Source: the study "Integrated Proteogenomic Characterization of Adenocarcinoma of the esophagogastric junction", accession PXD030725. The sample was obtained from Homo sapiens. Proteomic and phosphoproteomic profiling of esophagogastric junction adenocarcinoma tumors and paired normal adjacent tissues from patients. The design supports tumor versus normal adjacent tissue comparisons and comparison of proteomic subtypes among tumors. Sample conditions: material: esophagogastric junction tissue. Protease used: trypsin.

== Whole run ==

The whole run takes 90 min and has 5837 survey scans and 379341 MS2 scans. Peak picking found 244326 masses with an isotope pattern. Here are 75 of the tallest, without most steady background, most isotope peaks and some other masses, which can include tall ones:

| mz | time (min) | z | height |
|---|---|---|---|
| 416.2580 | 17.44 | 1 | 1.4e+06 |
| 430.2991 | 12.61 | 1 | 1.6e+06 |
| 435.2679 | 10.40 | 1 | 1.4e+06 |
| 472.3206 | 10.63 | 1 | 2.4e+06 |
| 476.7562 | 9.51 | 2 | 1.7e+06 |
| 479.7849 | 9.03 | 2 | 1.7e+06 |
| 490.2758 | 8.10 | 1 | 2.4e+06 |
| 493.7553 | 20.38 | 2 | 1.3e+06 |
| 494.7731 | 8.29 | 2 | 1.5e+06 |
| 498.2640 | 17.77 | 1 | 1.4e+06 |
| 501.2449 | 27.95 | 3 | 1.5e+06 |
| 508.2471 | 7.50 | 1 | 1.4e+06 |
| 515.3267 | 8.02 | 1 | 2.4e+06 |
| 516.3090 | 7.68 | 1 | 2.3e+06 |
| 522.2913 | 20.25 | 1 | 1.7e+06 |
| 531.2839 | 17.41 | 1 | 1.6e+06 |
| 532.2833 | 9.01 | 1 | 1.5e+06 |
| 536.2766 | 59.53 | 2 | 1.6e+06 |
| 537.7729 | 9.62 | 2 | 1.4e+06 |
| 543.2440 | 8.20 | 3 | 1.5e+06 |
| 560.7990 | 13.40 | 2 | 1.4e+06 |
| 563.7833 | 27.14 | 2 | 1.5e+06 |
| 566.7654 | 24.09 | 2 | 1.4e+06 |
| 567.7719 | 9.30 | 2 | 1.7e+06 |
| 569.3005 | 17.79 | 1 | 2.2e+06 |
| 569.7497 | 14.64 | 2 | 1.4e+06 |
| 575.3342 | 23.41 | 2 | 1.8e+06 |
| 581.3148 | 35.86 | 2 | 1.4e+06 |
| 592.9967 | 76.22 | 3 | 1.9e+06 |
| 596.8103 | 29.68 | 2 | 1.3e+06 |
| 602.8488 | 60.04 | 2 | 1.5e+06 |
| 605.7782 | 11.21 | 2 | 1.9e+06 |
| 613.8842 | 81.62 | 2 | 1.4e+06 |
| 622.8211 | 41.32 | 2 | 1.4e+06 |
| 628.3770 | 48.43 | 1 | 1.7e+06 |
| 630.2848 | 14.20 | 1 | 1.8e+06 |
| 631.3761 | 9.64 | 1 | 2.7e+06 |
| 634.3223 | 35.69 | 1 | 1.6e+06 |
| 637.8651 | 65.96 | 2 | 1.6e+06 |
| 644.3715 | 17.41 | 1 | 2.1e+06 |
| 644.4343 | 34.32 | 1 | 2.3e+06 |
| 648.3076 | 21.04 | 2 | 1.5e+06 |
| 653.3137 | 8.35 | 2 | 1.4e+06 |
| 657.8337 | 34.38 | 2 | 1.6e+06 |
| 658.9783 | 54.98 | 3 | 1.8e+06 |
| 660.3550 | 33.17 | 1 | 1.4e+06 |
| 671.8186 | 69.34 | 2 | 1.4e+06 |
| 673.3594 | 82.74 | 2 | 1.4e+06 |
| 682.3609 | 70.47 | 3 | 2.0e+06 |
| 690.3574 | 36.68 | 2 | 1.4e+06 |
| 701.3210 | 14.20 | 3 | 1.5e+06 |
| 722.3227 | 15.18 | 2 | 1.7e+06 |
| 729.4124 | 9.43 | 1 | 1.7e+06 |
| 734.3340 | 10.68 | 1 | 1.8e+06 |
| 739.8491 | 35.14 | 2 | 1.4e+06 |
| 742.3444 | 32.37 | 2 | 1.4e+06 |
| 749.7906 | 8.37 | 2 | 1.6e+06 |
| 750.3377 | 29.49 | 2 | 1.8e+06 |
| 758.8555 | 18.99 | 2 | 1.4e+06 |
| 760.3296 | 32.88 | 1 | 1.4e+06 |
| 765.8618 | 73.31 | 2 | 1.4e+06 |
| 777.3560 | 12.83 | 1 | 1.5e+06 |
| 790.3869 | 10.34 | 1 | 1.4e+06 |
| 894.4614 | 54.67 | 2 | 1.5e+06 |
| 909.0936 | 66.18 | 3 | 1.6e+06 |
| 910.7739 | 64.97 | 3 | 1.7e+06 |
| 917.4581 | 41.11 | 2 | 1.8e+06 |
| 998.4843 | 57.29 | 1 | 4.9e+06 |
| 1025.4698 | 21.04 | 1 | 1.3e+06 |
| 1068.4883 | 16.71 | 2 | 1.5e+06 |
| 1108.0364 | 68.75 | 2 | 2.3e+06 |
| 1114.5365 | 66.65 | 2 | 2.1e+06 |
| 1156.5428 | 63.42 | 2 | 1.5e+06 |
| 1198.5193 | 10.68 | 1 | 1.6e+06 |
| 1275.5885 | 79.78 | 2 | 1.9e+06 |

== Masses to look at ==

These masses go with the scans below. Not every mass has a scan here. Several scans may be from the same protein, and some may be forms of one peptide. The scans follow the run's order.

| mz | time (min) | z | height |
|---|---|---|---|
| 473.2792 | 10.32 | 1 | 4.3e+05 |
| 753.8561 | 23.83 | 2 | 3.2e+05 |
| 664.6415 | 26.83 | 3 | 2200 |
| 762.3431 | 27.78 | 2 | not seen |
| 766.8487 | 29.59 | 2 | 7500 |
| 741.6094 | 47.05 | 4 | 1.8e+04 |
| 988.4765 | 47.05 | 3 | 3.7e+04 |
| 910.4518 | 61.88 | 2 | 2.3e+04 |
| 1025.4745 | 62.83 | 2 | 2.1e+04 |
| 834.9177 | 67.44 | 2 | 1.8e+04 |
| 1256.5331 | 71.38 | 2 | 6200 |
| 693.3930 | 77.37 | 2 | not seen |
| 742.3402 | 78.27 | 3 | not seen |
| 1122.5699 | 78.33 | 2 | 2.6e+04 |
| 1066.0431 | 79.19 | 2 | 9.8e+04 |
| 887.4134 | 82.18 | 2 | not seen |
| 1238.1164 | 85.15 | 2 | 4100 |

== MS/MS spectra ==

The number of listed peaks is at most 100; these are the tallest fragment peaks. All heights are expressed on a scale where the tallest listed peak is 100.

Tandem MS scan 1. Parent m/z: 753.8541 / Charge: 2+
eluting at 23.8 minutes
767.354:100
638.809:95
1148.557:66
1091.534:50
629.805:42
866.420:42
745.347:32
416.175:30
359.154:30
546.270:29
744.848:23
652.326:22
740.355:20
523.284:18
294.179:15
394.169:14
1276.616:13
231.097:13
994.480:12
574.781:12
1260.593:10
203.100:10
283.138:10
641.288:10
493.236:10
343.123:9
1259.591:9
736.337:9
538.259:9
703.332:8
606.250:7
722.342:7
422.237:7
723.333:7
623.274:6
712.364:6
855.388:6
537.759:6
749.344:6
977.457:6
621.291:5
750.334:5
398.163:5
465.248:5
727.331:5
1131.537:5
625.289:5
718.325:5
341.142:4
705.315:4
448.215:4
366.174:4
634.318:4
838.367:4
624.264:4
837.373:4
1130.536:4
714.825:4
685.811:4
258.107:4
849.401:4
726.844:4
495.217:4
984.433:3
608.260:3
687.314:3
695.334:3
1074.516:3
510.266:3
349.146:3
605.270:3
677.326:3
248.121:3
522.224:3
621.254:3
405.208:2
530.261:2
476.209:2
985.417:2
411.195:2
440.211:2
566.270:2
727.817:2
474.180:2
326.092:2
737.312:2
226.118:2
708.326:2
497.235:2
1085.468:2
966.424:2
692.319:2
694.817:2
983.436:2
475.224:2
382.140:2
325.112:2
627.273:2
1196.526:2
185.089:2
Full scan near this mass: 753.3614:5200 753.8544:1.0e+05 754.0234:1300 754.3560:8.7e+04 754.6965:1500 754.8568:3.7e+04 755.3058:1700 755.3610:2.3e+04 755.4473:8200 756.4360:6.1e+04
Candidate: TEQGPQVDETQFK
Chance of being right: 0.99
Source protein: Aldehyde dehydrogenase, mitochondrial (ALDH2, P05091)
Annotated peaks:
y2: 294.179
y3: 422.237
y4: 523.284
y5: 652.326
y6: 767.354
y7: 866.420
y8: 994.480
y9: 1091.534
y9++: 546.270
y10: 1148.557
y10++: 574.781
y11: 1276.616
y11++: 638.809
y12++: 703.332
b2: 231.097
b3: 359.154
b4: 416.175
b6: 641.288
b7: 740.355
b8: 855.388
b9: 984.433
b10: 1085.468
y3-NH3: 405.208
y5-H2O: 634.318
y6-H2O: 749.344
y6-NH3: 750.334
y7-NH3: 849.401
y8-NH3: 977.457
y9-NH3: 1074.516
y9-NH3++: 537.759
y10-H2O: 1130.536
y10-NH3: 1131.537
y10-NH3++: 566.270
y11-NH3: 1259.591
y11-H2O++: 629.805
y12-NH3++: 694.817
b3-H2O: 341.142
b4-H2O: 398.163
b5-H2O: 495.217
b6-H2O: 623.274
b6-NH3: 624.264
b7-H2O: 722.342
b7-NH3: 723.333
b8-H2O: 837.373
b9-H2O: 966.424
a2: 203.100
a7: 712.364
p-H2O++: 744.848
p-NH3++: 745.347
internal-PQ: 226.118
internal-EQ: 258.107
internal-QGP: 283.138
internal-QGPQ: 411.195
internal-PQVD: 440.211
internal-DETQ: 474.180
y11-NH3 M+1: 1260.593

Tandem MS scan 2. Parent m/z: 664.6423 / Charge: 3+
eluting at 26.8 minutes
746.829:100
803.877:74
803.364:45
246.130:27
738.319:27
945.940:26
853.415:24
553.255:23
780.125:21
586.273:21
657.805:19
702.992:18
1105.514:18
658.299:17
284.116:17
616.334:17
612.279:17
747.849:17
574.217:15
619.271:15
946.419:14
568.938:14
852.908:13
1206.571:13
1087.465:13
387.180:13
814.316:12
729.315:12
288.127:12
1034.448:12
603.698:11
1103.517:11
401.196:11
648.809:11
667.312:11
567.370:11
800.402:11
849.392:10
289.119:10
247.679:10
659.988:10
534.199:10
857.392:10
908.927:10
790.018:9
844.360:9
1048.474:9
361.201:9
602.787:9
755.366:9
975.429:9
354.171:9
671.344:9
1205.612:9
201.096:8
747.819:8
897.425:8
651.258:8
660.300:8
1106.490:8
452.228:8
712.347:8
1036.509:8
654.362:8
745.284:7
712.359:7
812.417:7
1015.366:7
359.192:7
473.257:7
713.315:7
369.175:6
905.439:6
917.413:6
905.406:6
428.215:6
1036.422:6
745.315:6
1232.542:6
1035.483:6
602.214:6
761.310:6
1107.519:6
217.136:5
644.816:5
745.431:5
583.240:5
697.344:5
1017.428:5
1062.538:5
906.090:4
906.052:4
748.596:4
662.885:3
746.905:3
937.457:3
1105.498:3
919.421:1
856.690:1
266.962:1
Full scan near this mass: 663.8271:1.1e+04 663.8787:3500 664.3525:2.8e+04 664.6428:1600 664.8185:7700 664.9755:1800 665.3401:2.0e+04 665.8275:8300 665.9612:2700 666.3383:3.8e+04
Candidate: TGEVIC(+57.02)QVAEGDKEDVDK
Chance of being right: 0.99
Source protein: Aldehyde dehydrogenase, mitochondrial (ALDH2, P05091)
Annotated peaks:
y8: 905.406
y9: 1034.448
y10: 1105.498
y10++: 553.255
y11++: 602.787
y13++: 746.829
y14++: 803.364
y15++: 852.908
y15+++: 568.938
y16++: 917.413
y17++: 945.940
b4: 387.180
b6: 660.300
y9-NH3: 1017.428
y12-H2O++: 657.805
y12-NH3++: 658.299
y13-NH3++: 738.319
y16-NH3++: 908.927
b4-H2O: 369.175
b16-NH3++: 857.392
a4: 359.192
internal-QVAE: 428.215
y15++ M+1: 853.415

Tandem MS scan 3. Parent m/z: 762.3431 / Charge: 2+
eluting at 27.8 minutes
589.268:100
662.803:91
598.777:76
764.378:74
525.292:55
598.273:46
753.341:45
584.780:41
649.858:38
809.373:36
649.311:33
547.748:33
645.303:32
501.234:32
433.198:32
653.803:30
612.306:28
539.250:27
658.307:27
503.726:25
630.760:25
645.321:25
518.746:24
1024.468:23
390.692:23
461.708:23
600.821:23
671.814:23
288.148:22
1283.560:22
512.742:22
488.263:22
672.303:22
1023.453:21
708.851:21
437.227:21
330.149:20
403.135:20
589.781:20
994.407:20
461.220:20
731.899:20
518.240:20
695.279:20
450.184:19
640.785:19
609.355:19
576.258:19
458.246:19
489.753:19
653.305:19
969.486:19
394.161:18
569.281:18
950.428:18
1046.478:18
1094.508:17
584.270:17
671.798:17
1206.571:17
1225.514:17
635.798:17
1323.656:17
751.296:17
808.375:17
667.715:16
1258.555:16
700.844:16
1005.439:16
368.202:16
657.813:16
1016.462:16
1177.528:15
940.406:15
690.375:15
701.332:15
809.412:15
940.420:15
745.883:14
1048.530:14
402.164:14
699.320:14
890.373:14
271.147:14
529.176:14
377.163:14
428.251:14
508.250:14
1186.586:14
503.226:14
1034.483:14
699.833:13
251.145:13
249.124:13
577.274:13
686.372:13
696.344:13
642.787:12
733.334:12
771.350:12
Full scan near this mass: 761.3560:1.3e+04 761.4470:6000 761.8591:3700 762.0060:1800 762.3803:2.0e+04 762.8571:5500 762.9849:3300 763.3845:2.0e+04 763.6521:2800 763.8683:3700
Candidate: HIQEHYGGTATFY
Chance of being right: 0.99
Source protein: Galactokinase (GALK1, P51570)
Annotated peaks:
y4: 501.234
y9: 1016.462
b4: 508.250
b5: 645.303
b6: 808.375
b7++: 433.198
b8++: 461.708
b9: 1023.453
b10: 1094.508
b10++: 547.748
b11++: 598.273
b12++: 671.814
y5-H2O: 584.270
b9-H2O: 1005.439
b9-H2O++: 503.226
b9-NH3++: 503.726
b10-NH3++: 539.250
b11-H2O: 1177.528
b11-H2O++: 589.268
b12-H2O++: 662.803
p-H2O++: 753.341

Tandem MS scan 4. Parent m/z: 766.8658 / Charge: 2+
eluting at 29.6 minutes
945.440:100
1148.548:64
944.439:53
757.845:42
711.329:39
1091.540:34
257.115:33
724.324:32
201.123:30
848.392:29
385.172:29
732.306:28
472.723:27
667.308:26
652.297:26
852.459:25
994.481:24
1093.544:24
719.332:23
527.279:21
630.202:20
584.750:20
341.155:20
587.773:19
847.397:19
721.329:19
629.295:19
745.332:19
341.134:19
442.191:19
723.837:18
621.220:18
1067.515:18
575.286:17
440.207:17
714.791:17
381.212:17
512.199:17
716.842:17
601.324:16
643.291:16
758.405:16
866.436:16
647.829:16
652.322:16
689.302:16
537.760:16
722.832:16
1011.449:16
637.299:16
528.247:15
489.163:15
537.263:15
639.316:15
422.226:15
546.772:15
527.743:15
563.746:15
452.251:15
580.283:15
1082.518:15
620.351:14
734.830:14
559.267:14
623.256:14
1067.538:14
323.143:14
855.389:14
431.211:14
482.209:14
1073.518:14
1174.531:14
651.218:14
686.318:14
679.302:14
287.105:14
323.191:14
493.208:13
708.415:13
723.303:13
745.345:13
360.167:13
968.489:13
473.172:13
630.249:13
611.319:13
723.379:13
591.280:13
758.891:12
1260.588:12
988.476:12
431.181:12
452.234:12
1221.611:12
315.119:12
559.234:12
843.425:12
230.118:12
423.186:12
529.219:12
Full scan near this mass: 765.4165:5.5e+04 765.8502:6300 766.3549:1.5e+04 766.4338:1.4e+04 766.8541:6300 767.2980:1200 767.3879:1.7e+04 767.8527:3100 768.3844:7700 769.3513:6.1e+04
Against scan 1, this peptide measures about 26.02 Da heavier. The peaks in common include that scan's y5, y7, y8, y9 and y10. Shifted by that mass: that scan's b2 to 257.115, b3 to 385.172, b4 to 442.191, b6 to 667.308.
Candidate: (+26.02)-TEQGPQVDETQFK
Chance of being right: 0.90
Source protein: Aldehyde dehydrogenase, mitochondrial (ALDH2, P05091)
Annotated peaks:
y5: 652.322
y7: 866.436
y8: 994.481
y9: 1091.540
y10: 1148.548
b2: 257.115
b3: 385.172
b4: 442.191
b6: 667.308
y9-H2O: 1073.518
y9-H2O++: 537.263
y9-NH3++: 537.760

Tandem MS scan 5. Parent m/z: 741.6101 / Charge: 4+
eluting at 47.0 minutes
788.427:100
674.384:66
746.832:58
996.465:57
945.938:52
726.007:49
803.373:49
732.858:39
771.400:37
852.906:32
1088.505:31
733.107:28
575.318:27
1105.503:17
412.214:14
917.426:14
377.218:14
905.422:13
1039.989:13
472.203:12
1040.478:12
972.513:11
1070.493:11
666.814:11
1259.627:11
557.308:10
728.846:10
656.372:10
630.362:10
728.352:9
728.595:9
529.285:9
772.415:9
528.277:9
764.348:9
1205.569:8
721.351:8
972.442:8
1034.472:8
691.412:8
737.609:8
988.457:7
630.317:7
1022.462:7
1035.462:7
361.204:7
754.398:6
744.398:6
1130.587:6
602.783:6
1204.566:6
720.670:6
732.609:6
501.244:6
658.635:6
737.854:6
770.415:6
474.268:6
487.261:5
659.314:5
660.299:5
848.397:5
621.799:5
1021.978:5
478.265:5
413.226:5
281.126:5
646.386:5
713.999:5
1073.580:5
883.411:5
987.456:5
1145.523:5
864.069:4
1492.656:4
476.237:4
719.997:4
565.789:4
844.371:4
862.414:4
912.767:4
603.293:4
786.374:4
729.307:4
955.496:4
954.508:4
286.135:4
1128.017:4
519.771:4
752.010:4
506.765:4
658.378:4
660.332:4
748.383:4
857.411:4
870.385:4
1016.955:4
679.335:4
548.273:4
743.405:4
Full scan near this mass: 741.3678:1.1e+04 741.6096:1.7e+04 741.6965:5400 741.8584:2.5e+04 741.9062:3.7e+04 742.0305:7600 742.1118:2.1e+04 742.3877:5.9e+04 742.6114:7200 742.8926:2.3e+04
Relative to scan 2, this peptide measures about 971.51 Da heavier. The peaks in common include that scan's y8, y10, y11++, y13++, y14++, y15++, y16++ and y17++.
Candidate: KTFPTVNPSTGEVIC(+57.02)QVAEGDKEDVDK
Chance of being right: 0.99
Source protein: Aldehyde dehydrogenase, mitochondrial (ALDH2, P05091)
Annotated peaks:
y3: 361.204
y4: 476.237
y7: 848.397
y8: 905.422
y9: 1034.472
y10: 1105.503
y11: 1204.566
y11++: 602.783
y12++: 666.814
y13: 1492.656
y13++: 746.832
y14++: 803.373
y15++: 852.906
y16++: 917.426
y17++: 945.938
y18++: 996.465
y19++: 1039.989
y20++: 1088.505
y20+++: 726.007
y21++: 1145.523
b3: 377.218
b4: 474.268
b5: 575.318
b6: 674.384
b7: 788.427
b9: 972.513
b11: 1130.587
b11++: 565.789
b12: 1259.627
b12++: 630.317
y18-H2O++: 987.456
b5-H2O: 557.308
b6-H2O: 656.372
b7-H2O: 770.415
b7-NH3: 771.400
b9-H2O: 954.508
b9-NH3: 955.496
b10-H2O++: 528.277
b12-NH3++: 621.799
a6: 646.386
internal-PSTGE: 472.203
internal-VIC(+57.02)Q: 501.244
y11 M+1: 1205.569

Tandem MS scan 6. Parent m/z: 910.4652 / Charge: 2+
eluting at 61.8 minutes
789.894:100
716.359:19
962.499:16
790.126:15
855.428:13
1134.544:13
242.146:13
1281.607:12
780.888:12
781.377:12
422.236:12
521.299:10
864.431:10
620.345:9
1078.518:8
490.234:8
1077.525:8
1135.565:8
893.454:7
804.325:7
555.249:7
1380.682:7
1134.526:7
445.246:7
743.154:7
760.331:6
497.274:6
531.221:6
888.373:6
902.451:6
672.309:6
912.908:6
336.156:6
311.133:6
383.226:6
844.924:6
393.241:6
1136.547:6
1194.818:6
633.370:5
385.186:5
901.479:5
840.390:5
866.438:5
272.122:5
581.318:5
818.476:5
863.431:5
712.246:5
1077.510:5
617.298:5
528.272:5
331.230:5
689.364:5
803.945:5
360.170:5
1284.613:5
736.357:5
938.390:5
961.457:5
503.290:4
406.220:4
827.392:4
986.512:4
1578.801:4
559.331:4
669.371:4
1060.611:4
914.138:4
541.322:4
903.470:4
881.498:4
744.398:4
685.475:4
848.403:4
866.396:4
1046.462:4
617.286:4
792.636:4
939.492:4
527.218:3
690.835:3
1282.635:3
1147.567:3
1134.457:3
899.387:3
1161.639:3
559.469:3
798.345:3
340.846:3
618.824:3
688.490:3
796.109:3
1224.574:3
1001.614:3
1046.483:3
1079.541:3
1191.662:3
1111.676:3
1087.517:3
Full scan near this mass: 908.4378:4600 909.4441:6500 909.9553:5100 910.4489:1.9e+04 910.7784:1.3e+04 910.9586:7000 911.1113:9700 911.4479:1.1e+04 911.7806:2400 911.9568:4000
Candidate: IQPTVFGDVQDGMTIAK
Chance of being right: 0.99
Source protein: Aldehyde dehydrogenase, mitochondrial (ALDH2, P05091)
Annotated peaks:
y3: 331.230
y6: 620.345
y8: 863.431
y9: 962.499
y10: 1077.525
y11: 1134.544
y12: 1281.607
y13: 1380.682
y13++: 690.835
y15: 1578.801
y15++: 789.894
b2: 242.146
y15-H2O++: 780.888
y15-NH3++: 781.377
y16-H2O++: 844.924
b4-H2O: 422.236
b5-H2O: 521.299
b6-NH3: 669.371
b9-H2O: 939.492
internal-GDV: 272.122
internal-PTVF: 445.246

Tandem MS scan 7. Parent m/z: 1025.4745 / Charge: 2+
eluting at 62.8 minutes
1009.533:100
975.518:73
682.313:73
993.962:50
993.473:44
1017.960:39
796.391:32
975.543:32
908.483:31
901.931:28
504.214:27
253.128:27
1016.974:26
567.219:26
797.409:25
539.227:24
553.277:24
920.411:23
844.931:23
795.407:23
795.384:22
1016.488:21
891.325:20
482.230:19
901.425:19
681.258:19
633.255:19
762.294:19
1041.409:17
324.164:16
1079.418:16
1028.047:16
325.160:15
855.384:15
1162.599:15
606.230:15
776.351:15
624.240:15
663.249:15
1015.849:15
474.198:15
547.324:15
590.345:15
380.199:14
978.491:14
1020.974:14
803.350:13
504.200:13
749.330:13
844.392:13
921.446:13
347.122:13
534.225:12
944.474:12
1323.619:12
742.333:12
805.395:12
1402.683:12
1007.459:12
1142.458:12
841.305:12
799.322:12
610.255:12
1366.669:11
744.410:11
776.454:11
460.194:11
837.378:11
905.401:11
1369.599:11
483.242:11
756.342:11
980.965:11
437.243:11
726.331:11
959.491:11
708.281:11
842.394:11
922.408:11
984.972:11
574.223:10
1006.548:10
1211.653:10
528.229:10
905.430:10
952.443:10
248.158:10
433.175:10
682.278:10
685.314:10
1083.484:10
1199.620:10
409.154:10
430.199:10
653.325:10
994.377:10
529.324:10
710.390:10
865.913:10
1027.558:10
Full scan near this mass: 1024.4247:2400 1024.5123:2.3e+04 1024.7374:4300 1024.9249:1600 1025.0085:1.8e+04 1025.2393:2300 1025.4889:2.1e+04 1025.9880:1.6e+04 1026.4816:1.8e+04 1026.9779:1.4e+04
Candidate: M(+15.99)TGGGFGGC(+57.02)TVTLLEASAAPH
Chance of being right: 0.99
Source protein: Galactokinase (GALK1, P51570)
Annotated peaks:
y2: 253.128
y3: 324.164
y5: 482.230
y6: 553.277
y7: 682.313
y8: 795.407
y9: 908.483
y10: 1009.533
y19++: 901.425
b6: 567.219
b7: 624.240
b8: 681.258
b9: 841.305
b11: 1041.409
b12: 1142.458
b7-H2O: 606.230
b8-H2O: 663.249
a6: 539.227
p-CH4SO++: 993.473
p-NH3++: 1016.974
y19++ M+1: 901.931

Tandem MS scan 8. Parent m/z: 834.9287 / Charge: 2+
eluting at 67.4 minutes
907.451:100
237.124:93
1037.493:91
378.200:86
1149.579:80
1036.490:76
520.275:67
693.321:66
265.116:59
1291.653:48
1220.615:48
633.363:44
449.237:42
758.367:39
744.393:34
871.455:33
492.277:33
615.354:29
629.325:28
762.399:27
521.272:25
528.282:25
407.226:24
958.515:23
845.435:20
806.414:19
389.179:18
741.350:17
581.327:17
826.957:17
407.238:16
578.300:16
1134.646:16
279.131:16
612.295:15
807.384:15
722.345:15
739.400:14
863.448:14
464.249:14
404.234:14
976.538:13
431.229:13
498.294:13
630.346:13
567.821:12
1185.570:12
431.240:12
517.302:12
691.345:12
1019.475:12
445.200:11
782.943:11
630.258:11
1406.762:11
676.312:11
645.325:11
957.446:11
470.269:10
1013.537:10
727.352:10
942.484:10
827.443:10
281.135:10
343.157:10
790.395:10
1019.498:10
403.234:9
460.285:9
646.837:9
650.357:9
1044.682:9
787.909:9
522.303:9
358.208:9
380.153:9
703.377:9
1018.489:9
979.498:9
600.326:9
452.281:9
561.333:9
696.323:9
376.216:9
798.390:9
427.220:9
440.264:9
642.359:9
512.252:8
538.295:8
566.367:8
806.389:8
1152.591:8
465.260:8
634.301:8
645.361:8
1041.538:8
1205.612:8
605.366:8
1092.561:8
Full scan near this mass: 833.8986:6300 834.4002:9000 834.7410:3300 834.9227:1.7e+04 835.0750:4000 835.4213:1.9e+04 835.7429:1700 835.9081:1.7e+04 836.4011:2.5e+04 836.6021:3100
Candidate: TYLAALETLDNGKPY
Chance of being right: 0.99
Source protein: Aldehyde dehydrogenase, mitochondrial (ALDH2, P05091)
Annotated peaks:
y2: 279.131
y3: 407.226
y4: 464.249
y5: 578.300
y6: 693.321
y7: 806.414
y8: 907.451
y9: 1036.490
y10: 1149.579
y11: 1220.615
y12: 1291.653
b2: 265.116
b3: 378.200
b4: 449.237
b5: 520.275
b6: 633.363
b7: 762.399
b8: 863.448
b9: 976.538
b11: 1205.612
b14++: 744.393
y9-H2O: 1018.489
y9-NH3: 1019.475
b4-H2O: 431.229
b6-H2O: 615.354
b8-H2O: 845.435
b9-H2O: 958.515
a2: 237.124
a6: 605.366
y9-H2O M+1: 1019.498
y9 M+1: 1037.493

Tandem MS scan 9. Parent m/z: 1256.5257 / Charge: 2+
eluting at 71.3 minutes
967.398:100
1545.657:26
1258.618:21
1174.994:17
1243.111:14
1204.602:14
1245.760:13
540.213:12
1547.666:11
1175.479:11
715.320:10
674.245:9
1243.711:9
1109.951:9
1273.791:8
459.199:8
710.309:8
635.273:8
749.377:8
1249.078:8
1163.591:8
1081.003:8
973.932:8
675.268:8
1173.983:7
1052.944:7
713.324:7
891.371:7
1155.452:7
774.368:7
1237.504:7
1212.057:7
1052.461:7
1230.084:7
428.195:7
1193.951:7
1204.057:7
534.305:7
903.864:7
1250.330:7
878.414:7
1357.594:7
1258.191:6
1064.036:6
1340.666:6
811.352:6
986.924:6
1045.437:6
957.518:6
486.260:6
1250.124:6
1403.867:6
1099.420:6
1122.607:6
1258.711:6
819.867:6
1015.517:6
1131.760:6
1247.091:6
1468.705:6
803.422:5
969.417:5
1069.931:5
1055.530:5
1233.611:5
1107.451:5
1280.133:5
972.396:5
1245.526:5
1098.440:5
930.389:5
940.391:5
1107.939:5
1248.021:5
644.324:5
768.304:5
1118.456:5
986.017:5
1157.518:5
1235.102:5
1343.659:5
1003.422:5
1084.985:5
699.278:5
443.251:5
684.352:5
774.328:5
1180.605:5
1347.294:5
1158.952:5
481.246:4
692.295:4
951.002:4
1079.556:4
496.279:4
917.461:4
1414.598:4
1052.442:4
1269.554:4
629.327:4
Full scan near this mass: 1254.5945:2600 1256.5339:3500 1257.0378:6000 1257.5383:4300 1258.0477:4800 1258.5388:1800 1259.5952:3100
Candidate: AQVC(+57.02)QQAEHSFAGMPC(+57.02)GIMDQF
Chance of being right: 0.99
Source protein: Galactokinase (GALK1, P51570)
Annotated peaks:
y4: 540.213
y6: 710.309
y8: 967.398
y9: 1098.440
y10: 1155.452
y19++: 1107.451
b4: 459.199
b6: 715.320
b9: 1052.461
b12: 1357.594
b13: 1414.598
b14: 1545.657
b17++: 930.389
b18++: 986.924
b19++: 1052.442
b20++: 1109.951
b21++: 1173.983
y5-H2O: 635.273
y6-H2O: 692.295
b11-NH3: 1269.554
p-NH3++: 1248.021
internal-PC(+57.02)GI: 428.195
b19++ M+1: 1052.944

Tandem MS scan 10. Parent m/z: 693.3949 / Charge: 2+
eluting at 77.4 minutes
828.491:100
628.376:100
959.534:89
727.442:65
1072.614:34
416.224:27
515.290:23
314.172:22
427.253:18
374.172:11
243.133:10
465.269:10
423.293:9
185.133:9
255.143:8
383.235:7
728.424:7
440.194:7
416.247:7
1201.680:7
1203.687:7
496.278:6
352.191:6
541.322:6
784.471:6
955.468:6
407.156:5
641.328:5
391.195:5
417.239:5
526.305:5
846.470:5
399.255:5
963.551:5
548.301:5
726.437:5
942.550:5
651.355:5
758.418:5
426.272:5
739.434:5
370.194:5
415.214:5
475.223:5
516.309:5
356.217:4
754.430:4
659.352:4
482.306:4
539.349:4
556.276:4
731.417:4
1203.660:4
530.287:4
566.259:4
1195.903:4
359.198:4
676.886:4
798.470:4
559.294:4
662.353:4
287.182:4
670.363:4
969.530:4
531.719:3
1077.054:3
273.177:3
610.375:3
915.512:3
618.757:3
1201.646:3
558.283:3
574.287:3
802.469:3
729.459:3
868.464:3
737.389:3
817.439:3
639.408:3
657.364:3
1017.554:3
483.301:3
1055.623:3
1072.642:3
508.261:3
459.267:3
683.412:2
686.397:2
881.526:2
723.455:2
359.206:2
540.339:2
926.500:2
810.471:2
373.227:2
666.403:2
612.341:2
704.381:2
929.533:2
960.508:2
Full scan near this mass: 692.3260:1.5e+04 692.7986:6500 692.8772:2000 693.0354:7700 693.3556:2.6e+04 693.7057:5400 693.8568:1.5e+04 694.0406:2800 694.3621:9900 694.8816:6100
Candidate: ALELMTVLVGSPR
Chance of being right: 0.99
Source protein: Galactokinase (GALK1, P51570)
Annotated peaks:
y3: 359.206
y4: 416.224
y5: 515.290
y6: 628.376
y7: 727.442
y8: 828.491
y9: 959.534
y10: 1072.614
y11: 1201.646
b3: 314.172
b4: 427.253
b6: 659.352
b7: 758.418
y2-NH3: 255.143
y6-H2O: 610.375
y8-H2O: 810.471
b6-H2O: 641.328
internal-LE: 243.133
internal-LEL: 356.217
internal-ELM: 374.172
internal-ELMT: 475.223

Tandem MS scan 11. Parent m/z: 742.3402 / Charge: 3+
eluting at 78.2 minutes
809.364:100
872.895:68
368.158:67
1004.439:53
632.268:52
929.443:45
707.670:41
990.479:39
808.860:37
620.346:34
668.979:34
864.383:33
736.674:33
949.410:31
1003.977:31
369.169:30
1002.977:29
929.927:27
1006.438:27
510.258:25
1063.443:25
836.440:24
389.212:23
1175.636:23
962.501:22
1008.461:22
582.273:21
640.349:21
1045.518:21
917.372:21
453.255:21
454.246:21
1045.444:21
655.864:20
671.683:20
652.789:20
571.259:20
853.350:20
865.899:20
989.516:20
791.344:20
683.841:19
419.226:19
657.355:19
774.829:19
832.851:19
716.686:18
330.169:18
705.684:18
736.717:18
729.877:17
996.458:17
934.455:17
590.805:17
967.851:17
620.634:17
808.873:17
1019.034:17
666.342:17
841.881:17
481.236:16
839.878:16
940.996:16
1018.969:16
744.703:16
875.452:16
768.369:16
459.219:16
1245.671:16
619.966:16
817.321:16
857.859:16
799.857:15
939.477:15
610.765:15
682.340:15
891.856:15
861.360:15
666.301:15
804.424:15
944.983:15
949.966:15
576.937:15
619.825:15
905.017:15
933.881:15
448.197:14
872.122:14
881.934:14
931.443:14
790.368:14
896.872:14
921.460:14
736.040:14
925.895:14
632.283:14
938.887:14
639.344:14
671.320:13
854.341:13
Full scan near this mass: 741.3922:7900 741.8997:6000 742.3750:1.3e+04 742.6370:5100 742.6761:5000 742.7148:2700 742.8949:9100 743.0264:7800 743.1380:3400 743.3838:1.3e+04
Candidate: GYFIQPTVFGDVQDGMTIAK with a calcium ion in place of two protons (+37.947 Da); the site is not settled
Chance of being right: 0.25
Other candidates: none of these (0.75)
Source protein: Aldehyde dehydrogenase, mitochondrial (ALDH2, P05091), if the peptide is right
Annotated peaks:
y6: 620.346
y9: 962.501
y15++: 808.873
y16++: 872.895
y17++: 929.443
y17+++: 619.966
y18++: 1002.977
b3: 368.158
y15-H2O++: 799.857
y16-NH3++: 864.383
p-NH3+++: 736.674

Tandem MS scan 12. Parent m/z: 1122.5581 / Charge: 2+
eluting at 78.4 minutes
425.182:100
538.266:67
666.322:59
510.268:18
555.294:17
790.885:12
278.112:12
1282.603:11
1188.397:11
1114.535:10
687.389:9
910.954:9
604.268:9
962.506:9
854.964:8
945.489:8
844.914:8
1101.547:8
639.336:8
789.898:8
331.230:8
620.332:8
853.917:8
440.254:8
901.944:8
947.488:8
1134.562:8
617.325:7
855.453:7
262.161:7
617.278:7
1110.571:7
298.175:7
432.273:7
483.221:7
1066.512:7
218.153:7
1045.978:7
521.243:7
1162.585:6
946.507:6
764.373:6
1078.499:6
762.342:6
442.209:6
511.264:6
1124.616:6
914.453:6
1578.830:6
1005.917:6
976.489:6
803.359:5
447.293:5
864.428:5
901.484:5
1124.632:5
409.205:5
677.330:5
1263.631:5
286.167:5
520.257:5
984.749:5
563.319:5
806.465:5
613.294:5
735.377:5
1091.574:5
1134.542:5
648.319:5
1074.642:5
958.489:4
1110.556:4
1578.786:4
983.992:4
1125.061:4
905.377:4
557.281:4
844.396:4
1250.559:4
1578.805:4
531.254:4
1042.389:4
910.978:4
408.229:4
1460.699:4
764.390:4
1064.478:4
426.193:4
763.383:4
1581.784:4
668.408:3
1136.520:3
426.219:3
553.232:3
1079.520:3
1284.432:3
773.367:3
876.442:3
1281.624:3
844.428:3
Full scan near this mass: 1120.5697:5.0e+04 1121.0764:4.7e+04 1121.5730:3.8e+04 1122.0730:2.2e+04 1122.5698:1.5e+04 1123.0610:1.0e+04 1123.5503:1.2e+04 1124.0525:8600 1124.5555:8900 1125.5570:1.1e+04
Relative to scan 6, this peptide measures about 424.19 Da heavier. Shared peaks include that scan's y3, y6, y9, y11, y12, y15 and y15++. Moved by the same mass: that scan's b2 to 666.322 (b5 here).
Candidate: (+57.02)-GYFIQPTVFGDVQDGMTIAK
Chance of being right: 0.75
Other candidates: none of these (0.25)
Source protein: Aldehyde dehydrogenase, mitochondrial (ALDH2, P05091), if the peptide is right
Annotated peaks:
y2: 218.153
y3: 331.230
y5: 563.319
y6: 620.332
y7: 735.377
y9: 962.506
y11: 1134.542
y12: 1281.624
y15: 1578.786
y15++: 789.898
y16++: 853.917
y18++: 983.992
b2: 278.112
b3: 425.182
b4: 538.266
b5: 666.322
b6: 763.383
b7: 864.428
b9: 1110.556
b11: 1282.603
y16-H2O++: 844.914
y17-NH3++: 901.944
b4-H2O: 520.257
b5-H2O: 648.319
b8-H2O: 945.489
a4: 510.268
internal-PTV: 298.175

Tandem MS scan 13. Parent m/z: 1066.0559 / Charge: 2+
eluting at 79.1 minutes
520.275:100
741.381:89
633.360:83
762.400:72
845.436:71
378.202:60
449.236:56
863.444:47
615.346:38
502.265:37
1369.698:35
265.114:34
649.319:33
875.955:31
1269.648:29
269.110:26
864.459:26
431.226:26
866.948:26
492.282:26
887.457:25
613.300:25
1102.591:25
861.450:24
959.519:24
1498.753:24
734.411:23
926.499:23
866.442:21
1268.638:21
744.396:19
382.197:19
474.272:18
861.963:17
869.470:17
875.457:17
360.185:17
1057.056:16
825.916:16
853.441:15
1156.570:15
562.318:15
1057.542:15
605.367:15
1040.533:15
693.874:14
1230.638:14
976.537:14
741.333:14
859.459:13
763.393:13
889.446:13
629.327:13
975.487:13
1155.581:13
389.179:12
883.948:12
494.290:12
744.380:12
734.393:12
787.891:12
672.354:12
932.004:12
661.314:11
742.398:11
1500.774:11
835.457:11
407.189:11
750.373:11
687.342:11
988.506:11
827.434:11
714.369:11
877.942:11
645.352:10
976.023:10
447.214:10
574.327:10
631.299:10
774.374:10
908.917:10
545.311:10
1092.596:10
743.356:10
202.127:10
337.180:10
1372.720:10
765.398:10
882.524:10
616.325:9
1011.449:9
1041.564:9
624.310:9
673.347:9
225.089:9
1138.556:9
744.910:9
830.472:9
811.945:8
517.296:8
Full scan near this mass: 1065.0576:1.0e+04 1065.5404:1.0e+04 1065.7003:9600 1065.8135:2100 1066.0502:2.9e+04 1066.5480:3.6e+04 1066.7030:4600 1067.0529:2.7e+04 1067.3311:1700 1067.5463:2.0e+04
Against scan 8, the neutral mass is about 462.25 Da heavier. The peaks in common include scan 8's b3, b4, b5, b6, b7, b8, b9 and b14++. Moved by the same mass: scan 8's y2 to 741.381 (y6 here), y3 to 869.470 (y7 here), y4 to 926.499 (y8 here), y5 to 1040.533 (y9 here), y6 to 1155.581 (y10 here).
Candidate: TYLAALETLDNGKPYVISY
Chance of being right: 0.99
Source protein: Aldehyde dehydrogenase, mitochondrial (ALDH2, P05091)
Annotated peaks:
y2: 269.110
y3: 382.197
y6: 741.381
y7: 869.470
y8: 926.499
y9: 1040.533
y10: 1155.581
y11: 1268.638
y12: 1369.698
y13: 1498.753
b2: 265.114
b3: 378.202
b4: 449.236
b5: 520.275
b6: 633.360
b7: 762.400
b8: 863.444
b9: 976.537
b14++: 744.396
b15++: 825.916
b16++: 875.457
b17++: 932.004
y10-NH3: 1138.556
b3-H2O: 360.185
b4-H2O: 431.226
b5-H2O: 502.265
b6-H2O: 615.346
b8-H2O: 845.436
b13-H2O: 1372.720
b13-NH3++: 687.342
b16-H2O++: 866.442
b16-NH3++: 866.948
a5: 492.282
a6: 605.367
a7: 734.411
a8: 835.457
p-H2O++: 1057.056
p-NH3++: 1057.542
b16++ M+1: 875.955
y11 M+1: 1269.648

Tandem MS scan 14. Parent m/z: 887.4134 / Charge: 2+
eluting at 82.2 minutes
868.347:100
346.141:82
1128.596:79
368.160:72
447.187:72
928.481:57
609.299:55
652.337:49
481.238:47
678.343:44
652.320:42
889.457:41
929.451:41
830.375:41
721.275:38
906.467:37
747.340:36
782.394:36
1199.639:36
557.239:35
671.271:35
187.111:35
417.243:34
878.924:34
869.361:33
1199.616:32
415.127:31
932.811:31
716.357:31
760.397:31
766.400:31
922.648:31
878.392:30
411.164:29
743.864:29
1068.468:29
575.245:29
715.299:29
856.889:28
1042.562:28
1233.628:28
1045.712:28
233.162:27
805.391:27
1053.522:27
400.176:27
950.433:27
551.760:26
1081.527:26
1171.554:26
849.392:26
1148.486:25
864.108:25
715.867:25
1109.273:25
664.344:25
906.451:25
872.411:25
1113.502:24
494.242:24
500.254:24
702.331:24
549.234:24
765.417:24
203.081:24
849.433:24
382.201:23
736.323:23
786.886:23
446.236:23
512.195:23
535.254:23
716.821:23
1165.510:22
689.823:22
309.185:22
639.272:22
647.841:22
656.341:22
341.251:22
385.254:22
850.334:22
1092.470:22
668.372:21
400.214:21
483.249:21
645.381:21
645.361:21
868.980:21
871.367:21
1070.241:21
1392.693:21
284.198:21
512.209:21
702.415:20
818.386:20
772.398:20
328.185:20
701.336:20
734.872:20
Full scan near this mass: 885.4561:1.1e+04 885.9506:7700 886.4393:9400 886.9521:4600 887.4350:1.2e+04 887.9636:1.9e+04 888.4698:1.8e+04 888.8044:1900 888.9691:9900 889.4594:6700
Candidate: GYFIQPTVFGDVQDGM
Chance of being right: 0.75
Other candidates: none of these (0.25)
Source protein: Aldehyde dehydrogenase, mitochondrial (ALDH2, P05091), if the peptide is right
Annotated peaks:
y5: 549.234
y7: 721.275
y8: 868.347
y10: 1068.468
y11: 1165.510
b3: 368.160
b4: 481.238
b5: 609.299
b8: 906.467
b9: 1053.522
y8-H2O: 850.334
y11-NH3: 1148.486
b2-H2O: 203.081
b8-NH3: 889.457
p-H2O++: 878.392

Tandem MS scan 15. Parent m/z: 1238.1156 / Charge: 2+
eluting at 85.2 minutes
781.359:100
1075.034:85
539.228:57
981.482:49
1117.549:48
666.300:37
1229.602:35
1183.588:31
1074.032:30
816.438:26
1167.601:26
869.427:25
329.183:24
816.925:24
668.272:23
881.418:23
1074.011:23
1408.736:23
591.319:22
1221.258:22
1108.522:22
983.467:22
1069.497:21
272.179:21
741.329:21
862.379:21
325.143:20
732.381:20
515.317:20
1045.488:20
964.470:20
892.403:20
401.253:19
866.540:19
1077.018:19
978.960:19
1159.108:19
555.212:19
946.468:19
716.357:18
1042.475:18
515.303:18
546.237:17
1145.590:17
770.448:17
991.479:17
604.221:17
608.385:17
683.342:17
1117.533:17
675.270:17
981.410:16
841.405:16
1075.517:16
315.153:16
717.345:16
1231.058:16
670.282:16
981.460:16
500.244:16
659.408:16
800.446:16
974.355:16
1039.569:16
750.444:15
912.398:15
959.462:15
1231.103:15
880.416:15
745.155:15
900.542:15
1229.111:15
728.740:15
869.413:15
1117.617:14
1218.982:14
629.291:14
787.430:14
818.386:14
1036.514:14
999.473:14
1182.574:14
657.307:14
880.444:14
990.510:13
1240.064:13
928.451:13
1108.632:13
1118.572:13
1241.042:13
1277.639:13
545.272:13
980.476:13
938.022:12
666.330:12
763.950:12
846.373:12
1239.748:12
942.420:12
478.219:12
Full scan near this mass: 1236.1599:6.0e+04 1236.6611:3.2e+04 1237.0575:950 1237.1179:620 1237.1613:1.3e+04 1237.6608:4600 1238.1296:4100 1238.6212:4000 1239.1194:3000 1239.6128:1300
Candidate: IQSPQEWEAIQALTVLETC(+57.02)MK
Chance of being right: 0.99
Source protein: ADP-ribosylation factor-binding protein GGA1 (GGA1, Q9UJY5)
Annotated peaks:
y4: 539.228
y5: 668.272
y6: 781.359
y7: 880.416
y8: 981.482
y18++: 1074.032
y19++: 1117.549
b3: 329.183
b6: 683.342
b7: 869.413
b9: 1069.497
b10: 1182.574
y19-H2O++: 1108.522
b6-NH3: 666.300
p-H2O++: 1229.111
p-NH3++: 1229.602
internal-PQEWE: 670.282

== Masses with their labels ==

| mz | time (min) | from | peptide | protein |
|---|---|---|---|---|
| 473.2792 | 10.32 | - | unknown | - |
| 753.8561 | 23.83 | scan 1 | TEQGPQVDETQFK | ALDH2 |
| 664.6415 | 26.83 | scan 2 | TGEVIC(+57.02)QVAEGDKEDVDK | ALDH2 |
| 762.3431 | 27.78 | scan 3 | HIQEHYGGTATFY | GALK1 |
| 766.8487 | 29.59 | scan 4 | (+26.02)-TEQGPQVDETQFK | ALDH2 |
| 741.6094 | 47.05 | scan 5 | KTFPTVNPSTGEVIC(+57.02)QVAEGDKEDVDK | ALDH2 |
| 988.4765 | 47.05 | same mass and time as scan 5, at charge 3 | KTFPTVNPSTGEVIC(+57.02)QVAEGDKEDVDK | ALDH2 |
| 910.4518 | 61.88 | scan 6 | IQPTVFGDVQDGMTIAK | ALDH2 |
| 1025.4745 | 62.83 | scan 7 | M(+15.99)TGGGFGGC(+57.02)TVTLLEASAAPH | GALK1 |
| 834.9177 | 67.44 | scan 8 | TYLAALETLDNGKPY | ALDH2 |
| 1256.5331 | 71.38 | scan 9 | AQVC(+57.02)QQAEHSFAGMPC(+57.02)GIMDQF | GALK1 |
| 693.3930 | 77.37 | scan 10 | ALELMTVLVGSPR | GALK1 |
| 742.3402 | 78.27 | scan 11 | GYFIQPTVFGDVQDGMTIAK + a calcium ion in place of two protons (+37.947 Da) (site open) (only a guess) | ALDH2, if the peptide is right |
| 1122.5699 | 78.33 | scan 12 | (+57.02)-GYFIQPTVFGDVQDGMTIAK (uncertain) | ALDH2, if the peptide is right |
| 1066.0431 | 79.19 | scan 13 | TYLAALETLDNGKPYVISY | ALDH2 |
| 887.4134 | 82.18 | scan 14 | GYFIQPTVFGDVQDGM (uncertain) | ALDH2, if the peptide is right |
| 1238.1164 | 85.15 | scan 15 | IQSPQEWEAIQALTVLETC(+57.02)MK | GGA1 |

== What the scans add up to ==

- Scans 1, 2, 4, 5, 6, 8 and 13: 6 peptides of Aldehyde dehydrogenase, mitochondrial (ALDH2, P05091). These scans cover residues 52-78, 117-135, 356-368 and 398-414 of its 517 residues. Scans 11, 12 and 14 may belong here too.
- Scans 3, 7, 9 and 10: 4 peptides of Galactokinase (GALK1, P51570). These scans cover residues 56-68, 167-188, 343-363 and 367-379 of its 392 residues.